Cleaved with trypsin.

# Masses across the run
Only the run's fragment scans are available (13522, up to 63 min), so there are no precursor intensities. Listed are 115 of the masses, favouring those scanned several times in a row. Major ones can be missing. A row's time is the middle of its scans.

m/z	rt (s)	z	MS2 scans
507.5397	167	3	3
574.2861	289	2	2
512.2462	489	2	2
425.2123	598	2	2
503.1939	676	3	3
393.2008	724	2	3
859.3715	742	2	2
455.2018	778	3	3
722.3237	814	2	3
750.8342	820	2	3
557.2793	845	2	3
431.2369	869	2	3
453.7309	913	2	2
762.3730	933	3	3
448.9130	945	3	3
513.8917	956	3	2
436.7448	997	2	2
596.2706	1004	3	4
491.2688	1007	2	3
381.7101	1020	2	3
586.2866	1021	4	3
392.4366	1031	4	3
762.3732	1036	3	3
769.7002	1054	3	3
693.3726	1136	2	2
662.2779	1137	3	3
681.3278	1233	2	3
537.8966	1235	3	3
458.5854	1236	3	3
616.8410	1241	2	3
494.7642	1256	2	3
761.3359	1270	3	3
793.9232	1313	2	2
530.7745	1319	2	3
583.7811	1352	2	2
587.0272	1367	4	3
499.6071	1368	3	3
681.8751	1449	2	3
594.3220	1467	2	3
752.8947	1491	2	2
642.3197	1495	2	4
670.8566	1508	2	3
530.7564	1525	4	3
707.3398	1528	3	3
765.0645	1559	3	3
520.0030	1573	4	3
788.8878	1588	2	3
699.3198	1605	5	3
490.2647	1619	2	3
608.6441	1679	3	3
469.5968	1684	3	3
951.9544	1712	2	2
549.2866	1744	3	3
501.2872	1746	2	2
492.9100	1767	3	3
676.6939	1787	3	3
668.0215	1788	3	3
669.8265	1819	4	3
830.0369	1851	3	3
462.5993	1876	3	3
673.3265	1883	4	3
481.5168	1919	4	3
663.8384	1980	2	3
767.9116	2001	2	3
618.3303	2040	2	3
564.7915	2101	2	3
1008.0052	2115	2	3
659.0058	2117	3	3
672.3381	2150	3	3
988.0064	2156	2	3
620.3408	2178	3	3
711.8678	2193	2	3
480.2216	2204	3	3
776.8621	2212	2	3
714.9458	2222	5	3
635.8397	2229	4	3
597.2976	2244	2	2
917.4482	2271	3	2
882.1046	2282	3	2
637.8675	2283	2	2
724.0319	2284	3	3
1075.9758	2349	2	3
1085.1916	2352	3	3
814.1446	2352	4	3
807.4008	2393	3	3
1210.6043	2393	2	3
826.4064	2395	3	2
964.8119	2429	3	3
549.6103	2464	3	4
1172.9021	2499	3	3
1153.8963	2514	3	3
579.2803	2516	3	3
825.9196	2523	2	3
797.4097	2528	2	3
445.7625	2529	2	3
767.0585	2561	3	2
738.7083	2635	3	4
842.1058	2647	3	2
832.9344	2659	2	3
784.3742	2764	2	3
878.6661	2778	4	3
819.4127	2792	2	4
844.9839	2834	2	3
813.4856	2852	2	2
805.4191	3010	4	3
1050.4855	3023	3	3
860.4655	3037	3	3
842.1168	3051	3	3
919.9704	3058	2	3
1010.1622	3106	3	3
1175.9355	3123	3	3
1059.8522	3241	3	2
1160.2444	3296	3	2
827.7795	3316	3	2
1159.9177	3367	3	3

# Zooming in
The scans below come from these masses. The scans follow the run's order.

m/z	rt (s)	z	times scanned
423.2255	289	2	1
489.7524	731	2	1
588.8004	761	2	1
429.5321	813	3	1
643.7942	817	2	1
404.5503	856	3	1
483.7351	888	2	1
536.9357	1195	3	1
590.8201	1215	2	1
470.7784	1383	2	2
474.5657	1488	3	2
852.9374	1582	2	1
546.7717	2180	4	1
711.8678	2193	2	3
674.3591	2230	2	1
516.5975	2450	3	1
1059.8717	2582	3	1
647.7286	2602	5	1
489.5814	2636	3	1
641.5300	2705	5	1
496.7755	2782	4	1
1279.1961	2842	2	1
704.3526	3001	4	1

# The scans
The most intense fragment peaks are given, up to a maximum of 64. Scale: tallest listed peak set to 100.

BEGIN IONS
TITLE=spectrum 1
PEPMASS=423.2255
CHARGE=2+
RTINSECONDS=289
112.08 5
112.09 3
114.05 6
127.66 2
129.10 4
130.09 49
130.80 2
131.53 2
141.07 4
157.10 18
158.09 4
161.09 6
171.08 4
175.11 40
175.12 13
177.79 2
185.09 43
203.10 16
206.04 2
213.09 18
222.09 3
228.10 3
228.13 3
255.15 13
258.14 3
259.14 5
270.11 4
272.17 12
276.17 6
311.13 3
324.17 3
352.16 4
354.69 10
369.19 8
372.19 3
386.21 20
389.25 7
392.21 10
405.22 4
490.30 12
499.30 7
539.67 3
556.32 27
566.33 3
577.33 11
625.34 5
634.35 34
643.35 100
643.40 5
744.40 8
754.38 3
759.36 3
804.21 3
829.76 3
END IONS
First choice: TTSGINPR
Chance of being right: 0.99
Fragment assignments:
175.12	y1 +R
272.17	y2 +P
386.21	y3 +N
499.30	y4 +I
556.32	y5 +G
643.35	y6 +S
744.40	y7 +T
203.10	b2 +TT
158.09	y1-NH3
255.15	y2-NH3
369.19	y3-NH3
625.34	y6-H2O
185.09	b2-H2O
175.11	a2
228.13	internal-IN
258.14	internal-SGI
372.19	internal-SGIN
112.09	R-NH3 immonium

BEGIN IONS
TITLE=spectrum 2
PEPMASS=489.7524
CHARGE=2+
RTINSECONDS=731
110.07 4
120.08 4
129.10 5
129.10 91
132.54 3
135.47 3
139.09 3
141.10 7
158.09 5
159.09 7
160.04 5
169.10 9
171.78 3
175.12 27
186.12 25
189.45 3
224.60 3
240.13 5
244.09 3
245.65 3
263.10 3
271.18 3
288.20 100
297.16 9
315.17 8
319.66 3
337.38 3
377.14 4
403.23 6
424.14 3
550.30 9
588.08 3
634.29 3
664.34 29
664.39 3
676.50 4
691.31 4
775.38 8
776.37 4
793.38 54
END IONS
First choice: GKENFDIR
Chance of being right: 0.99
Fragment assignments:
175.12	y1 +R
288.20	y2 +I
403.23	y3 +D
550.30	y4 +F
664.34	y5 +N
793.38	y6 +E
186.12	b2 +GK
315.17	b3 +E
691.31	b6 +NFD
158.09	y1-NH3
271.18	y2-NH3
775.38	y6-H2O
169.10	b2-NH3
297.16	b3-H2O
244.09	internal-EN
263.10	internal-FD
377.14	internal-NFD
120.08	F immonium

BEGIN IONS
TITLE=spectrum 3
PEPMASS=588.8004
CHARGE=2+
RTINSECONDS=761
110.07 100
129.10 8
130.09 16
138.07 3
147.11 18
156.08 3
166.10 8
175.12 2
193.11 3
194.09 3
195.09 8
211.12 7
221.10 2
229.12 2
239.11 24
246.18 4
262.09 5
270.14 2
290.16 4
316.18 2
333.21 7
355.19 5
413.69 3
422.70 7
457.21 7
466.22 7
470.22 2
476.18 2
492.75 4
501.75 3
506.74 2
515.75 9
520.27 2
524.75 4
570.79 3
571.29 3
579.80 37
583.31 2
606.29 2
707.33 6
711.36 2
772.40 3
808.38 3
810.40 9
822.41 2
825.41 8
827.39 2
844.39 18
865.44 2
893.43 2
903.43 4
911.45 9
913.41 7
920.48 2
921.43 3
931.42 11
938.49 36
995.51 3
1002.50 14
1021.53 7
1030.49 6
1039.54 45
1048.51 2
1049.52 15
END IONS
First choice: HTLNQIDSVK + a sodium ion in place of a proton (+21.982 Da) (site open)
Chance of being right: 0.90
Fragment assignments:
147.11	y1 +K
246.18	y2 +V
333.21	y3 +S
470.22	y4 +D[Cation:Na]
583.31	y5 +I
711.36	y6 +Q
825.41	y7 +N
938.49	y8 +L
1039.54	y9 +T
520.27	y9 2+
239.11	b2 +HT
844.39	b7
422.70	b7 2+
931.42	b8 +S
466.22	b8 2+
1030.49	b9 +V
515.75	b9 2+
129.10	y1-H2O
130.09	y1-NH3
808.38	y7-NH3
920.48	y8-H2O
1021.53	y9-H2O
221.10	b2-H2O
413.69	b7-H2O 2+
913.41	b8-H2O
457.21	b8-H2O 2+
506.74	b9-H2O 2+
211.12	a2
903.43	a8
1002.50	a9
579.80	precursor-H2O 2+
110.07	H immonium

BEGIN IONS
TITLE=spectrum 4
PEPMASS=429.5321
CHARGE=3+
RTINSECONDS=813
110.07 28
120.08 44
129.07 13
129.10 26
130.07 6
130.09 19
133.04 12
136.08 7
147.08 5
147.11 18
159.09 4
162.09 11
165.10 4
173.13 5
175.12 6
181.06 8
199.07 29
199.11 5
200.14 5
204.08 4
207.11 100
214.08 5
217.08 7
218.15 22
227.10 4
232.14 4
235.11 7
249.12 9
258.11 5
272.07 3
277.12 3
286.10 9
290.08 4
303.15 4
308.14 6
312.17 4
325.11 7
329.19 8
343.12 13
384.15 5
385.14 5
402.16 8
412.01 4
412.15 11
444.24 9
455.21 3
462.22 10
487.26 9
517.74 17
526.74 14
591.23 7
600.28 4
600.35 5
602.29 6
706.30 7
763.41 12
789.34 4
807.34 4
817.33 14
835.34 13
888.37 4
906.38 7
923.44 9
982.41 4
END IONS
First choice: SFEC[Carbamidomethyl]YRPEAK
Chance of being right: 0.99
Fragment assignments:
147.11	y1 +K
218.15	y2 +A
444.24	y4 +PE
600.35	y5 +R
763.41	y6 +Y
923.44	y7 +C[Carbamidomethyl]
462.22	y7 2+
526.74	y8 2+ +E
600.28	y9 2+ +F
235.11	b2 +SF
129.10	y1-H2O
130.09	y1-NH3
200.14	y2-H2O
517.74	y8-H2O 2+
207.11	a2
199.11	internal-PE-CO
227.10	internal-PE
249.12	internal-FE-CO
272.07	internal-EC[Carbamidomethyl]-H2O
277.12	internal-FE
290.08	internal-EC[Carbamidomethyl]
120.08	F immonium
133.04	C(cam) immonium
136.08	Y immonium

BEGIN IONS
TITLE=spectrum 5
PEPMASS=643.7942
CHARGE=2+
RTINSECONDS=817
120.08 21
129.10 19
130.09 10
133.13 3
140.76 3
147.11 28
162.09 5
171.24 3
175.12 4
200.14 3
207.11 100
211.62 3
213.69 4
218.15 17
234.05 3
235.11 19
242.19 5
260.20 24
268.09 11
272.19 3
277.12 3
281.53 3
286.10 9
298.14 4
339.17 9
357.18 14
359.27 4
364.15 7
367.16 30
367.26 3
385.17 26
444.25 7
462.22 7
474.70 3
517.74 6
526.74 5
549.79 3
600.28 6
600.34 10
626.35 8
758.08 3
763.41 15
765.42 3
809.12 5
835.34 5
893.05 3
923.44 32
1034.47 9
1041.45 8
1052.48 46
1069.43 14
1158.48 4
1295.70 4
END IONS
Same neutral mass as scan 4, in a different charge state and at about the same time. Recurring here: scan 4's y2, y4, y5, y6, y7, y7 2+, y8 2+ and y9 2+.
First choice: SFEC[Carbamidomethyl]YRPEAK
Chance of being right: 0.99
Fragment assignments:
147.11	y1 +K
218.15	y2 +A
444.25	y4 +PE
600.34	y5 +R
763.41	y6 +Y
923.44	y7 +C[Carbamidomethyl]
462.22	y7 2+
1052.48	y8 +E
526.74	y8 2+
600.28	y9 2+ +F
235.11	b2 +SF
364.15	b3 +E
1069.43	b8
129.10	y1-H2O
130.09	y1-NH3
200.14	y2-H2O
1034.47	y8-H2O
517.74	y8-H2O 2+
207.11	a2
1041.45	a8
277.12	internal-FE
298.14	internal-PEA
120.08	F immonium

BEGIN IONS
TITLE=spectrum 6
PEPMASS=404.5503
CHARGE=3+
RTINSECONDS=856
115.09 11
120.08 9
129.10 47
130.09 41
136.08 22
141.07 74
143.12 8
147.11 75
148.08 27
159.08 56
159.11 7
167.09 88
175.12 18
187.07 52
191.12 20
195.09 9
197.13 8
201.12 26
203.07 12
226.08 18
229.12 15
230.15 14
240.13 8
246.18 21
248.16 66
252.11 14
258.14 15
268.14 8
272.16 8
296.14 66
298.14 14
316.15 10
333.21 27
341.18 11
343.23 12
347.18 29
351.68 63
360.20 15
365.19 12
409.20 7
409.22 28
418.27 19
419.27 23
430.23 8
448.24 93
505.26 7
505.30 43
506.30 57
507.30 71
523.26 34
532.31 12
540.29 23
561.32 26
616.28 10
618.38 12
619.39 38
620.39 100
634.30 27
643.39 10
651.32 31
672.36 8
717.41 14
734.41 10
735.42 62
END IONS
Relative to scan 3, the neutral mass is about 35.04 Da heavier. Recurring here: scan 3's y1, y2 and y3.
First choice: H[Carbamidomethyl]TLNQIDSVK
Chance of being right: 0.55
Not ruled out: [Carbamidomethyl]-HTLNQIDSVK (0.35)
Same sequence; the site is what is uncertain.
Fragment assignments (best match):
147.11	y1 +K
246.18	y2 +V
333.21	y3 +S
448.24	y4 +D
561.32	y5 +I
296.14	b2 +H[Carbamidomethyl]T
409.22	b3 +L
523.26	b4 +N
651.32	b5 +Q
129.10	y1-H2O
130.09	y1-NH3
430.23	y4-H2O
272.16	y5-H2O 2+
672.36	y6-NH3
634.30	b5-NH3
167.09	a1
268.14	a2
298.14	internal-IDS-H2O
316.15	internal-IDS

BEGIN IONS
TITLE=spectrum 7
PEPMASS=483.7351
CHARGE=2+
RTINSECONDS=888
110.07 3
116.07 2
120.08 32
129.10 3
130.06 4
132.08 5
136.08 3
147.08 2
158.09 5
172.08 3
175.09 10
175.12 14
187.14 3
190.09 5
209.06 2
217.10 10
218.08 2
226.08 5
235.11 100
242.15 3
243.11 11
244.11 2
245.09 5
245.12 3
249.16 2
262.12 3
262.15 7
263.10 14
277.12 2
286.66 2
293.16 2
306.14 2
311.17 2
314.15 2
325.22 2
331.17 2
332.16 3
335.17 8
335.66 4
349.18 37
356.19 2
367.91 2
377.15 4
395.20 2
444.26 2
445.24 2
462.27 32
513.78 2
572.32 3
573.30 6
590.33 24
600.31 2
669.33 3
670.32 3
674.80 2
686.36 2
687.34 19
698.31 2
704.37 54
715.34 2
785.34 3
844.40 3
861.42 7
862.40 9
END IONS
First choice: DFNQLSSR
Chance of being right: 0.99
Fragment assignments:
175.12	y1 +R
262.15	y2 +S
349.18	y3 +S
462.27	y4 +L
590.33	y5 +Q
704.37	y6 +N
263.10	b2 +DF
377.15	b3 +N
158.09	y1-NH3
245.12	y2-NH3
331.17	y3-H2O
332.16	y3-NH3
444.26	y4-H2O
445.24	y4-NH3
572.32	y5-H2O
573.30	y5-NH3
286.66	y5-H2O 2+
686.36	y6-H2O
687.34	y6-NH3
245.09	b2-H2O
235.11	a2
242.15	internal-QL
243.11	internal-NQ
262.12	internal-FN
356.19	internal-NQL
120.08	F immonium

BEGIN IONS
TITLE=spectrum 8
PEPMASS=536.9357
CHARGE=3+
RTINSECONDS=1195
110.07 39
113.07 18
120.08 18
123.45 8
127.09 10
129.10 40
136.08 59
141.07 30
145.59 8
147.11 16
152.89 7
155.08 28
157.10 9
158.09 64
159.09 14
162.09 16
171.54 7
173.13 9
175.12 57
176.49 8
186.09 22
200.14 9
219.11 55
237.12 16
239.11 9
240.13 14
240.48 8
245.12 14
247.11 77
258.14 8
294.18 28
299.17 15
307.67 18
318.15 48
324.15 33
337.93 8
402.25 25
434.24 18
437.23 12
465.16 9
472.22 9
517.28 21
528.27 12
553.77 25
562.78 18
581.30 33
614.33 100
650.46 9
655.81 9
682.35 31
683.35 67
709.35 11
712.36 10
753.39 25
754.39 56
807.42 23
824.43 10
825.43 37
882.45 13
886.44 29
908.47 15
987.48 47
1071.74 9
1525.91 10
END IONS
First choice: NALWHTGNTPDQVR
Chance of being right: 0.99
Fragment assignments:
175.12	y1 +R
402.25	y3 +QV
517.28	y4 +D
614.33	y5 +P
307.67	y5 2+
886.44	y8 +GNT
987.48	y9 +T
562.78	y10 2+ +H
655.81	y11 2+ +W
712.36	y12 2+ +L
186.09	b2 +NA
299.17	b3 +L
553.77	y10-H2O 2+
158.09	a2
437.23	internal-LWH
110.07	H immonium
159.09	W immonium

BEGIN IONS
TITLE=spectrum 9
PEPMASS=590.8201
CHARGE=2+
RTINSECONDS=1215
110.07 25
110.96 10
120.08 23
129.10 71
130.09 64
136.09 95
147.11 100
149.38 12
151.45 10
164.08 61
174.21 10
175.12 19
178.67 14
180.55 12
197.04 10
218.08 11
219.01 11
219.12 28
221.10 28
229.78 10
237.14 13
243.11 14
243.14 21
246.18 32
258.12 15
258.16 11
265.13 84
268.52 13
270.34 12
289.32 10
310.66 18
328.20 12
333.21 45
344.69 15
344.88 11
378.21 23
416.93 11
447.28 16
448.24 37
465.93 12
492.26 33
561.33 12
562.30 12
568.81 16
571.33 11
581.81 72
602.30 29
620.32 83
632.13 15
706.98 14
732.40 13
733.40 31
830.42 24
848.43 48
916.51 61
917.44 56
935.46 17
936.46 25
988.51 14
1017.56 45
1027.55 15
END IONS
Compared with scan 3, this peptide measures about 4.04 Da heavier. Recurring here: that scan's y1, y2 and y3. Moved by the same mass: that scan's b7 to 848.43, b8 to 935.46.
First choice: [Delta:H(2)C(2)]-HTLNQIDSVK
Chance of being right: 0.85
Fragment assignments:
147.11	y1 +K
246.18	y2 +V
333.21	y3 +S
448.24	y4 +D
561.33	y5 +I
916.51	y8 +LNQ
1017.56	y9 +T
164.08	b1 +[Delta:H(2)C(2)]-H
265.13	b2 +T
378.21	b3 +L
492.26	b4 +N
620.32	b5 +Q
310.66	b5 2+
733.40	b6 +I
848.43	b7 +D
935.46	b8 +S
129.10	y1-H2O
130.09	y1-NH3
602.30	b5-H2O
830.42	b7-H2O
917.44	b8-H2O
136.09	a1
237.14	a2
581.81	precursor-H2O 2+
243.11	internal-NQ
110.07	H immonium

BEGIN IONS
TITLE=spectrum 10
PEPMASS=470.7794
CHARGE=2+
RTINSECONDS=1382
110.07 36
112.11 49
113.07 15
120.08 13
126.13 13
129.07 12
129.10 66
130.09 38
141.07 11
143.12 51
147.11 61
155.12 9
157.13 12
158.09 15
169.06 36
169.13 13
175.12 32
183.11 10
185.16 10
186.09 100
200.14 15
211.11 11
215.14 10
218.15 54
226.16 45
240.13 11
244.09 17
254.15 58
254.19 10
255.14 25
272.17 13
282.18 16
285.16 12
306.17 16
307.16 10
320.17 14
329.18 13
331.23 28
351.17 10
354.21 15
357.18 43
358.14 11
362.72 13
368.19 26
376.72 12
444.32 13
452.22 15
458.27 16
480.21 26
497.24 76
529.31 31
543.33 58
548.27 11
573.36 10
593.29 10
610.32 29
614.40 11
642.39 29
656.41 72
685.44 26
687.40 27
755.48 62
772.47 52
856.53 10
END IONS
First choice: GQVLSALPR
Chance of being right: 0.70
Fragment assignments:
175.12	y1 +R
272.17	y2 +P
543.33	y5 +SAL
656.41	y6 +L
755.48	y7 +V
186.09	b2 +GQ
285.16	b3 +V
255.14	y2-NH3
169.06	b2-NH3
158.09	a2
282.18	internal-ALP

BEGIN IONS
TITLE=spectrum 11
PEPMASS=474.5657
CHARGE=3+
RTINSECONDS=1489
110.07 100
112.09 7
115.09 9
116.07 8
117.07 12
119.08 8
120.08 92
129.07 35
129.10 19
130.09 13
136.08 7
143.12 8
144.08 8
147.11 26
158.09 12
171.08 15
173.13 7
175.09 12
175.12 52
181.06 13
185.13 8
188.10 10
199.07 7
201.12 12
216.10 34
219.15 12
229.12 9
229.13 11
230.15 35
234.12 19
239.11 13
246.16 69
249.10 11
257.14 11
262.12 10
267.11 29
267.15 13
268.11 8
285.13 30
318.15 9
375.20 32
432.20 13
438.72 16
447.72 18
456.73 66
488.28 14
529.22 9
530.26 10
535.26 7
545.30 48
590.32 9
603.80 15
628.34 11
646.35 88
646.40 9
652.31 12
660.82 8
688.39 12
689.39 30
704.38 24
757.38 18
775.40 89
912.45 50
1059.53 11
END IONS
First choice: TNFFHETGLEAR
Chance of being right: 0.99
Fragment assignments:
175.12	y1 +R
246.16	y2 +A
375.20	y3 +E
188.10	y3 2+
488.28	y4 +L
545.30	y5 +G
646.35	y6 +T
775.40	y7 +E
912.45	y8 +H
456.73	y8 2+
1059.53	y9 +F
530.26	y9 2+
603.80	y10 2+ +F
660.82	y11 2+ +N
216.10	b2 +TN
158.09	y1-NH3
229.13	y2-NH3
628.34	y6-H2O
757.38	y7-H2O
447.72	y8-H2O 2+
652.31	y11-NH3 2+
199.07	b2-NH3
234.12	internal-NF-CO
239.11	internal-HE-CO
249.10	internal-HE-H2O
257.14	internal-FH-CO
262.12	internal-NF
267.11	internal-HE
285.13	internal-FH
432.20	internal-FFH
110.07	H immonium
112.09	R-NH3 immonium
120.08	F immonium

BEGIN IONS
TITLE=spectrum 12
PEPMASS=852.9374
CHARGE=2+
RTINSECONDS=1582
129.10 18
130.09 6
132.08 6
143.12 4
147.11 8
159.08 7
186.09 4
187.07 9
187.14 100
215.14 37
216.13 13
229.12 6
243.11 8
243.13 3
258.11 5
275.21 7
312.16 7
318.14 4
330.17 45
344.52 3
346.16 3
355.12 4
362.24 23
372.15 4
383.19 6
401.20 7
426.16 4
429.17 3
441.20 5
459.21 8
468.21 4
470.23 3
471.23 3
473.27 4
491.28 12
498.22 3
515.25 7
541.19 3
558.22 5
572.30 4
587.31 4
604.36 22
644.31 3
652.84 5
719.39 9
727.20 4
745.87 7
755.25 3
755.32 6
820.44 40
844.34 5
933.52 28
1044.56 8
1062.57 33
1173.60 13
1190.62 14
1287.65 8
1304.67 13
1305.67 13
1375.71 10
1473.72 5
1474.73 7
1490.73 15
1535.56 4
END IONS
First choice: TLDANQEITDLESKK
Chance of being right: 0.99
Fragment assignments:
147.11	y1 +K
275.21	y2 +K
362.24	y3 +S
491.28	y4 +E
604.36	y5 +L
719.39	y6 +D
820.44	y7 +T
933.52	y8 +I
1062.57	y9 +E
1190.62	y10 +Q
1304.67	y11 +N
652.84	y11 2+
1375.71	y12 +A
1490.73	y13 +D
745.87	y13 2+
215.14	b2 +TL
330.17	b3 +D
401.20	b4 +A
515.25	b5 +N
129.10	y1-H2O
130.09	y1-NH3
473.27	y4-H2O
1044.56	y9-H2O
1173.60	y10-NH3
587.31	y10-NH3 2+
1287.65	y11-NH3
1473.72	y13-NH3
312.16	b3-H2O
383.19	b4-H2O
498.22	b5-NH3
755.32	b7-NH3
187.14	a2
159.08	internal-DA-CO
186.09	internal-AN
187.07	internal-DA
216.13	internal-SK
229.12	internal-LD
243.11	internal-NQ
243.13	internal-EI
258.11	internal-QE
372.15	internal-NQE
429.17	internal-DANQ
459.21	internal-EITD
1305.67	y11 M+1
1474.73	y13-NH3 M+1

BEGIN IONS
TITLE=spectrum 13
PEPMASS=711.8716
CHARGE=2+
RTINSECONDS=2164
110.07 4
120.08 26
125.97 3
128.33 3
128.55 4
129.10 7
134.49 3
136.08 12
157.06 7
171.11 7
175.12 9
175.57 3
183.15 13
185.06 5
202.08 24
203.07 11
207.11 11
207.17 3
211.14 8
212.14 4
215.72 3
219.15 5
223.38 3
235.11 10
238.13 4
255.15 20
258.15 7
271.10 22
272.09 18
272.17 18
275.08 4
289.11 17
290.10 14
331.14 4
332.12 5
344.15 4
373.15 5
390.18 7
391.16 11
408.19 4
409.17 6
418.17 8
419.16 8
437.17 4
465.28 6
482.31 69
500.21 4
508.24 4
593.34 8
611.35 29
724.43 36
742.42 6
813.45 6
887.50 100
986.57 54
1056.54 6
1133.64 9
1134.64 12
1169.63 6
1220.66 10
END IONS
First choice: SNSFVYLEPLPR via the M+1 peak
Chance of being right: 0.65
Not ruled out: SN[Deamidated]SFVYLEPLPR (0.25)
A deamidated peptide is hard to tell from a heavier isotope of the unmodified one.
Fragment assignments (best match):
175.12	y1 +R
272.17	y2 +P
482.31	y4 +PL
611.35	y5 +E
724.43	y6 +L
887.50	y7 +Y
986.57	y8 +V
1133.64	y9 +F
1220.66	y10 +S
202.08	b2 +SN
289.11	b3 +S
255.15	y2-NH3
465.28	y4-NH3
593.34	y5-H2O
185.06	b2-NH3
271.10	b3-H2O
272.09	b3-NH3
418.17	b4-H2O
419.16	b4-NH3
183.15	internal-PL-CO
207.11	internal-SF-CO
211.14	internal-PL
235.11	internal-SF
120.08	F immonium
136.08	Y immonium
1134.64	y9 M+1

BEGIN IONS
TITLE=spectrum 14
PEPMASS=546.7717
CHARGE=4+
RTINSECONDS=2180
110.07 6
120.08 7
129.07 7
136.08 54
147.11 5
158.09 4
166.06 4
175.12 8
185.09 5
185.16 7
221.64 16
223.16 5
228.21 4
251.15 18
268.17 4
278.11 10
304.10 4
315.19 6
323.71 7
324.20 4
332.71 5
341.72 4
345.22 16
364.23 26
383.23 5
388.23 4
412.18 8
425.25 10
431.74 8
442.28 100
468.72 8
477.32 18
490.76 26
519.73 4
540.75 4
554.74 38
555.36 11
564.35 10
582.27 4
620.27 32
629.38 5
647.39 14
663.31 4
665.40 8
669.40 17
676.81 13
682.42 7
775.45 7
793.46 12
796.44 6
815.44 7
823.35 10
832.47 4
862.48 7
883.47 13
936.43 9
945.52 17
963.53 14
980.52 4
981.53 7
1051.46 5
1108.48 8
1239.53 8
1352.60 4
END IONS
First choice: NSHEFHAIN[Deamidated]GMIYNLPGLR
Chance of being right: 0.98
Fragment assignments:
175.12	y1 +R
345.22	y3 +GL
442.28	y4 +P
221.64	y4 2+
555.36	y5 +L
669.40	y6 +N
832.47	y7 +Y
823.35	b7
412.18	b7 2+
936.43	b8 +I
468.72	b8 2+
1051.46	b9 +N[Deamidated]
1108.48	b10 +G
554.74	b10 2+
1239.53	b11 +M
620.27	b11 2+
1352.60	b12 +I
676.81	b12 2+
158.09	y1-NH3
425.25	y4-NH3
815.44	y7-NH3
268.17	internal-LPG
278.11	internal-YN
304.10	internal-N[Deamidated]GM
110.07	H immonium
120.08	F immonium
136.08	Y immonium

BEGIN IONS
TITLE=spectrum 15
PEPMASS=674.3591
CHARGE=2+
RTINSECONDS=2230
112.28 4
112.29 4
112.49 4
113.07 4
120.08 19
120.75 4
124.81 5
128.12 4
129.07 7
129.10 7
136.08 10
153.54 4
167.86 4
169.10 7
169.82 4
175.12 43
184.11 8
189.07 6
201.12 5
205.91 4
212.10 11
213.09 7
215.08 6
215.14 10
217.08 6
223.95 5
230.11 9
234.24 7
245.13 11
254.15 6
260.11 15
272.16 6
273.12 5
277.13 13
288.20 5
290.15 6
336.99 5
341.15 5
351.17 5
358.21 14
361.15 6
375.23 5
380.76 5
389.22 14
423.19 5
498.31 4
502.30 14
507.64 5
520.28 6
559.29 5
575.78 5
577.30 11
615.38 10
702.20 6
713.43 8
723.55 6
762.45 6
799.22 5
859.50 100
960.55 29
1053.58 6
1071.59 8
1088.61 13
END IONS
First choice: AGMQTPFLIVDR
Chance of being right: 0.99
Fragment assignments:
175.12	y1 +R
290.15	y2 +D
389.22	y3 +V
502.30	y4 +I
615.38	y5 +L
762.45	y6 +F
859.50	y7 +P
960.55	y8 +T
1088.61	y9 +Q
129.07	b2 +AG
260.11	b3 +M
273.12	y2-NH3
1071.59	y9-NH3
189.07	internal-GM
212.10	internal-QT-H2O
230.11	internal-QT
245.13	internal-PF
358.21	internal-PFL
361.15	internal-MQT
120.08	F immonium

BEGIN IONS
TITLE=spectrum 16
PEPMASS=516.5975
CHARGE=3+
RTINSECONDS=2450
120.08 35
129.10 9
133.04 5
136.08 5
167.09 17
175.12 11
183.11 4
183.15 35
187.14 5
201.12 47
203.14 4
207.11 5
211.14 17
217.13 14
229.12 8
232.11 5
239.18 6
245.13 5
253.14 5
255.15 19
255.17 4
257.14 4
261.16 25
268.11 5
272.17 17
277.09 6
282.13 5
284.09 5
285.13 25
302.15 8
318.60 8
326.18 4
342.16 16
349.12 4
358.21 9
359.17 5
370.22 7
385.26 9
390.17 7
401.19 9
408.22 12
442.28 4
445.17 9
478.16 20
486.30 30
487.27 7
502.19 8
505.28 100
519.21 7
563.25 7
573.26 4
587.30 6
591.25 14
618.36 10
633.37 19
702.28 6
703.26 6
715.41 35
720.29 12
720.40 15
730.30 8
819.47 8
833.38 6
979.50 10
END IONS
First choice: NSM[Oxidation]EIEIPLPFGGK
Chance of being right: 0.99
Fragment assignments:
261.16	y3 +GGK
408.22	y4 +F
505.28	y5 +P
253.14	y5 2+
618.36	y6 +L
715.41	y7 +P
358.21	y7 2+
349.12	b3 +NSM[Oxidation]
478.16	b4 +E
591.25	b5 +I
720.29	b6 +E
833.38	b7 +I
129.10	y1-H2O
702.28	b6-H2O
703.26	b6-NH3
979.50	b9-CH4SO
563.25	a5
302.15	internal-PFG
359.17	internal-PFGG
390.17	internal-M[Oxidation]EI
519.21	internal-M[Oxidation]EIE
120.08	F immonium

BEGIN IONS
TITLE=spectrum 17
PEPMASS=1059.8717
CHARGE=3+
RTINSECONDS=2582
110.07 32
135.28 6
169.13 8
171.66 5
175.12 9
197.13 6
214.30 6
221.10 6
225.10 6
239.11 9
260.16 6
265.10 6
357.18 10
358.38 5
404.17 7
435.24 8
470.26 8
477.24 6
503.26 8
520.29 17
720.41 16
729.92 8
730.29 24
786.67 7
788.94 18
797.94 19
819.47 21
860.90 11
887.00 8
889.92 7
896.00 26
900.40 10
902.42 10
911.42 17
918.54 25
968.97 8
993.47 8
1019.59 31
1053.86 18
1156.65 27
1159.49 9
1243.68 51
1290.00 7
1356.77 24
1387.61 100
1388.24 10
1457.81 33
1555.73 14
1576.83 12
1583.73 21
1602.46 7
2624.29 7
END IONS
First choice: SC[Carbamidomethyl]RPNDVAC[Carbamidomethyl]VLDPVHTISHTVVSLPTFR
Chance of being right: 0.99
Fragment assignments:
175.12	y1 +R
520.29	y4 +PTF
720.41	y6 +SL
819.47	y7 +V
918.54	y8 +V
1019.59	y9 +T
1156.65	y10 +H
1243.68	y11 +S
1356.77	y12 +I
1457.81	y13 +T
797.94	y14 2+ +H
896.00	y16 2+ +PV
404.17	b3 +SC[Carbamidomethyl]R
730.29	b6 +PND
900.40	b8 +VA
1159.49	b10 +C[Carbamidomethyl]V
1387.61	b12 +LD
1583.73	b14 +PV
860.90	b15 2+ +H
911.42	b16 2+ +T
503.26	y4-NH3
788.94	y14-H2O 2+
887.00	y16-H2O 2+
902.42	b16-H2O 2+
1555.73	a14
1053.86	precursor-H2O 3+
169.13	internal-PV-CO
197.13	internal-PV
221.10	internal-HT-H2O
225.10	internal-SH
239.11	internal-HT
435.24	internal-PVHT
110.07	H immonium

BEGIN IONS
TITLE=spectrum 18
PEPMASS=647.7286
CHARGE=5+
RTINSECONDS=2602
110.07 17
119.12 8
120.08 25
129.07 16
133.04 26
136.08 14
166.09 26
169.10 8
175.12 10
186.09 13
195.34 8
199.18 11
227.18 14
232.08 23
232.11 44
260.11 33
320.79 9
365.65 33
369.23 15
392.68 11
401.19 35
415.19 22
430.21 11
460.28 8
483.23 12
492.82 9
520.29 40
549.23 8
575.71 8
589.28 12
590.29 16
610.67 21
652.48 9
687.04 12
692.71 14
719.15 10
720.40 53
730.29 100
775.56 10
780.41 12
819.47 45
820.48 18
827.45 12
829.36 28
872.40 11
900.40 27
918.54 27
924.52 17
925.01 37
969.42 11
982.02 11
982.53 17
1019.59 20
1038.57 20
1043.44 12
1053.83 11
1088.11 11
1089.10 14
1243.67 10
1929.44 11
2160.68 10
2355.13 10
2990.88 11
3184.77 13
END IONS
Relative to scan 17, this peptide measures about 57.01 Da heavier. Shared peaks include scan 17's b8, y1, y4, y6, y7, y8, y9 and y11. Shifted by that mass, divided by the ion's charge: that scan's y16 2+ to 924.52.
First choice: SC[Carbamidomethyl]RPNDVAC[Carbamidomethyl]VLDPVH[Carbamidomethyl]TISHTVVSLPTFR
Chance of being right: 0.60
Not ruled out: SC[Carbamidomethyl]RPNDVAC[Carbamidomethyl]VLDPVHTISH[Carbamidomethyl]TVVSLPTFR (0.05)
Same sequence; the site is what is uncertain.
Fragment assignments (best match):
175.12	y1 +R
520.29	y4 +PTF
720.40	y6 +SL
819.47	y7 +V
918.54	y8 +V
1019.59	y9 +T
1243.67	y11 +SH
924.52	y16 2+
982.02	y17 2+ +D
1038.57	y18 2+ +L
692.71	y18 3+
1088.11	y19 2+ +V
730.29	b6
365.65	b6 2+
829.36	b7 +V
415.19	b7 2+
900.40	b8 +A
872.40	a8
232.08	internal-AC[Carbamidomethyl]
232.11	internal-C[Carbamidomethyl]V-CO
260.11	internal-C[Carbamidomethyl]V
430.21	internal-VAC[Carbamidomethyl]V
483.23	internal-RPND
110.07	H immonium
120.08	F immonium
133.04	C(cam) immonium
925.01	y16 2+ M+1
982.53	y17 2+ M+1

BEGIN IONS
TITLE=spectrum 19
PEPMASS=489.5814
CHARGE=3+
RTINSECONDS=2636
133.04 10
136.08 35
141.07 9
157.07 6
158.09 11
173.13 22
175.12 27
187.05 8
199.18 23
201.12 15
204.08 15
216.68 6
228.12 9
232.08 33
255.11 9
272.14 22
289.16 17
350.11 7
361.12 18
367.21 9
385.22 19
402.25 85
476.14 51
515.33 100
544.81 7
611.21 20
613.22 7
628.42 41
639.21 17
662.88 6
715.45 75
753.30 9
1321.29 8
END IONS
First choice: C[Carbamidomethyl]AEDYLSLILNR
Chance of being right: 0.99
Fragment assignments:
175.12	y1 +R
289.16	y2 +N
402.25	y3 +L
515.33	y4 +I
628.42	y5 +L
715.45	y6 +S
232.08	b2 +C[Carbamidomethyl]A
361.12	b3 +E
476.14	b4 +D
639.21	b5 +Y
158.09	y1-NH3
272.14	y2-NH3
385.22	y3-NH3
544.81	y9-H2O 2+
133.04	a1
204.08	a2
611.21	a5
173.13	internal-LS-CO
201.12	internal-LS
136.08	Y immonium

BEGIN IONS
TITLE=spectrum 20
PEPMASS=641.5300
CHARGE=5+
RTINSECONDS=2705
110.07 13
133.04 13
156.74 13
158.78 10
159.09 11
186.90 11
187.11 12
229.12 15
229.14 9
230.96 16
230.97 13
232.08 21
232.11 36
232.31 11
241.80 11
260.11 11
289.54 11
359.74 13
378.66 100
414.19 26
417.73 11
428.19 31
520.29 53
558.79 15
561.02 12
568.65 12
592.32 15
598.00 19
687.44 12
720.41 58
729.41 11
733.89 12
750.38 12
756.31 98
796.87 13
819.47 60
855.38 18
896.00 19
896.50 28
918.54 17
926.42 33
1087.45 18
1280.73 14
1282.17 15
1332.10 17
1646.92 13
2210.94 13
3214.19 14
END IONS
First choice: [Delta:H(2)C(2)]-SC[Carbamidomethyl]RPNDVAC[Carbamidomethyl]VLDPVHTISHTVVSLPTFR
Chance of being right: 0.35
Fragment assignments:
520.29	y4
720.41	y6 +SL
819.47	y7 +V
918.54	y8 +V
729.41	y13 2+
896.00	y16 2+ +PVH
1282.17	y23 2+
756.31	b6
378.66	b6 2+
855.38	b7 +V
428.19	b7 2+
926.42	b8 +A
796.87	b14-NH3 2+
187.11	internal-VS
229.12	internal-LD
232.08	internal-AC[Carbamidomethyl]
232.11	internal-C[Carbamidomethyl]V-CO
260.11	internal-C[Carbamidomethyl]V
414.19	internal-C[Carbamidomethyl]RP
110.07	H immonium
133.04	C(cam) immonium
896.50	y16 2+ M+1

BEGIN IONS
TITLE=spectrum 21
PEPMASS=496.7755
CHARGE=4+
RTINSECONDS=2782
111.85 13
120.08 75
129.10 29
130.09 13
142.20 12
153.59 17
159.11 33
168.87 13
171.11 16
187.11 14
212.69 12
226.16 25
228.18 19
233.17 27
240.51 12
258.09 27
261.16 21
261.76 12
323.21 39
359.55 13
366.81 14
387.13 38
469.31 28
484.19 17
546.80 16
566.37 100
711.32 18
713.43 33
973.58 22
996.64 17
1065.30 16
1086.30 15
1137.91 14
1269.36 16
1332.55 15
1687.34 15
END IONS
First choice: C[Carbamidomethyl]PEPLGGLSVFIFPPKPK via the M+1 peak
Chance of being right: 0.90
Fragment assignments:
469.31	y4
566.37	y5 +P
713.43	y6 +F
973.58	y8 +FI
258.09	b2 +C[Carbamidomethyl]P
387.13	b3 +E
484.19	b4 +P
711.32	b7 +LGG
129.10	y1-H2O
130.09	y1-NH3
226.16	y2-H2O
159.11	internal-SV-CO
171.11	internal-LG
187.11	internal-SV
233.17	internal-FI-CO
261.16	internal-FI
323.21	internal-PPK
120.08	F immonium

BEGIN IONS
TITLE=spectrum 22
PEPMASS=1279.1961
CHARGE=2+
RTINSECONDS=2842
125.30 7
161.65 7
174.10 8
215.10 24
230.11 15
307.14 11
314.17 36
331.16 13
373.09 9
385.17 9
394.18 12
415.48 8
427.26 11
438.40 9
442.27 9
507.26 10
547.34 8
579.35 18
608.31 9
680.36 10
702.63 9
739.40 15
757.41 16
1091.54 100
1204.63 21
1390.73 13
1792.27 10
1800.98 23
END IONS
First choice: DVVLTQTPLSLSVIPGETVTISC[Carbamidomethyl]K
Chance of being right: 0.90
Fragment assignments:
307.14	y2 +C[Carbamidomethyl]K
394.18	y3 +S
507.26	y4 +I
608.31	y5 +T
1091.54	y10
1204.63	y11 +I
1390.73	y13 +SV
1800.98	y17
215.10	b2 +DV
314.17	b3 +V
427.26	b4 +L
757.41	b7 +TQT
739.40	b7-H2O
230.11	internal-TQ
331.16	internal-TQT
385.17	internal-PGET
442.27	internal-VLTQ

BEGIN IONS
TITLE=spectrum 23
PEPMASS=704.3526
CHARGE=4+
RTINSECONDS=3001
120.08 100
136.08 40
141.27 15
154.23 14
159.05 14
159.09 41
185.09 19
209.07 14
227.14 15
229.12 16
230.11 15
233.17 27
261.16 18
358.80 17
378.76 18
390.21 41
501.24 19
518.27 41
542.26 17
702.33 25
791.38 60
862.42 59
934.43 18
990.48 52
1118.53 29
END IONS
First choice: IDFLNNYALFLSPSTQQASWQASGR
Chance of being right: 0.90
Fragment assignments:
390.21	y4
518.27	y5 +Q
791.38	y7 +SW
862.42	y8 +A
990.48	y9 +Q
1118.53	y10 +Q
702.33	y13 2+ +PST
229.12	b2 +ID
501.24	y5-NH3
934.43	b8-NH3
185.09	internal-SP
230.11	internal-TQ
233.17	internal-FL-CO
261.16	internal-FL
542.26	internal-PSTQQ
120.08	F immonium
136.08	Y immonium
159.09	W immonium

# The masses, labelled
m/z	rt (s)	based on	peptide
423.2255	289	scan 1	TTSGINPR
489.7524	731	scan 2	GKENFDIR
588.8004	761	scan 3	HTLNQIDSVK and a sodium ion in place of a proton (+21.982 Da), position not fixed by the fragments
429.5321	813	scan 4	SFEC[Carbamidomethyl]YRPEAK
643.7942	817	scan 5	SFEC[Carbamidomethyl]YRPEAK
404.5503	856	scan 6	H[Carbamidomethyl]TLNQIDSVK (site uncertain)
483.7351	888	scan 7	DFNQLSSR
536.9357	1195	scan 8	NALWHTGNTPDQVR
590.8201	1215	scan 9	[Delta:H(2)C(2)]-HTLNQIDSVK
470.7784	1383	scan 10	GQVLSALPR (uncertain)
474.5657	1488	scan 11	TNFFHETGLEAR
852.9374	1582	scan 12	TLDANQEITDLESKK
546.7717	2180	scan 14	NSHEFHAIN[Deamidated]GMIYNLPGLR
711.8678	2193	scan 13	SNSFVYLEPLPR via the M+1 peak (uncertain)
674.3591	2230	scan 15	AGMQTPFLIVDR
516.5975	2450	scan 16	NSM[Oxidation]EIEIPLPFGGK
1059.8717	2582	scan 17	SC[Carbamidomethyl]RPNDVAC[Carbamidomethyl]VLDPVHTISHTVVSLPTFR
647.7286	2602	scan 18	SC[Carbamidomethyl]RPNDVAC[Carbamidomethyl]VLDPVH[Carbamidomethyl]TISHTVVSLPTFR (uncertain)
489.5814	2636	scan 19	C[Carbamidomethyl]AEDYLSLILNR
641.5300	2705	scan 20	[Delta:H(2)C(2)]-SC[Carbamidomethyl]RPNDVAC[Carbamidomethyl]VLDPVHTISHTVVSLPTFR (only a guess)
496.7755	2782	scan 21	C[Carbamidomethyl]PEPLGGLSVFIFPPKPK via the M+1 peak
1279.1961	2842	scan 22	DVVLTQTPLSLSVIPGETVTISC[Carbamidomethyl]K
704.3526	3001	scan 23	IDFLNNYALFLSPSTQQASWQASGR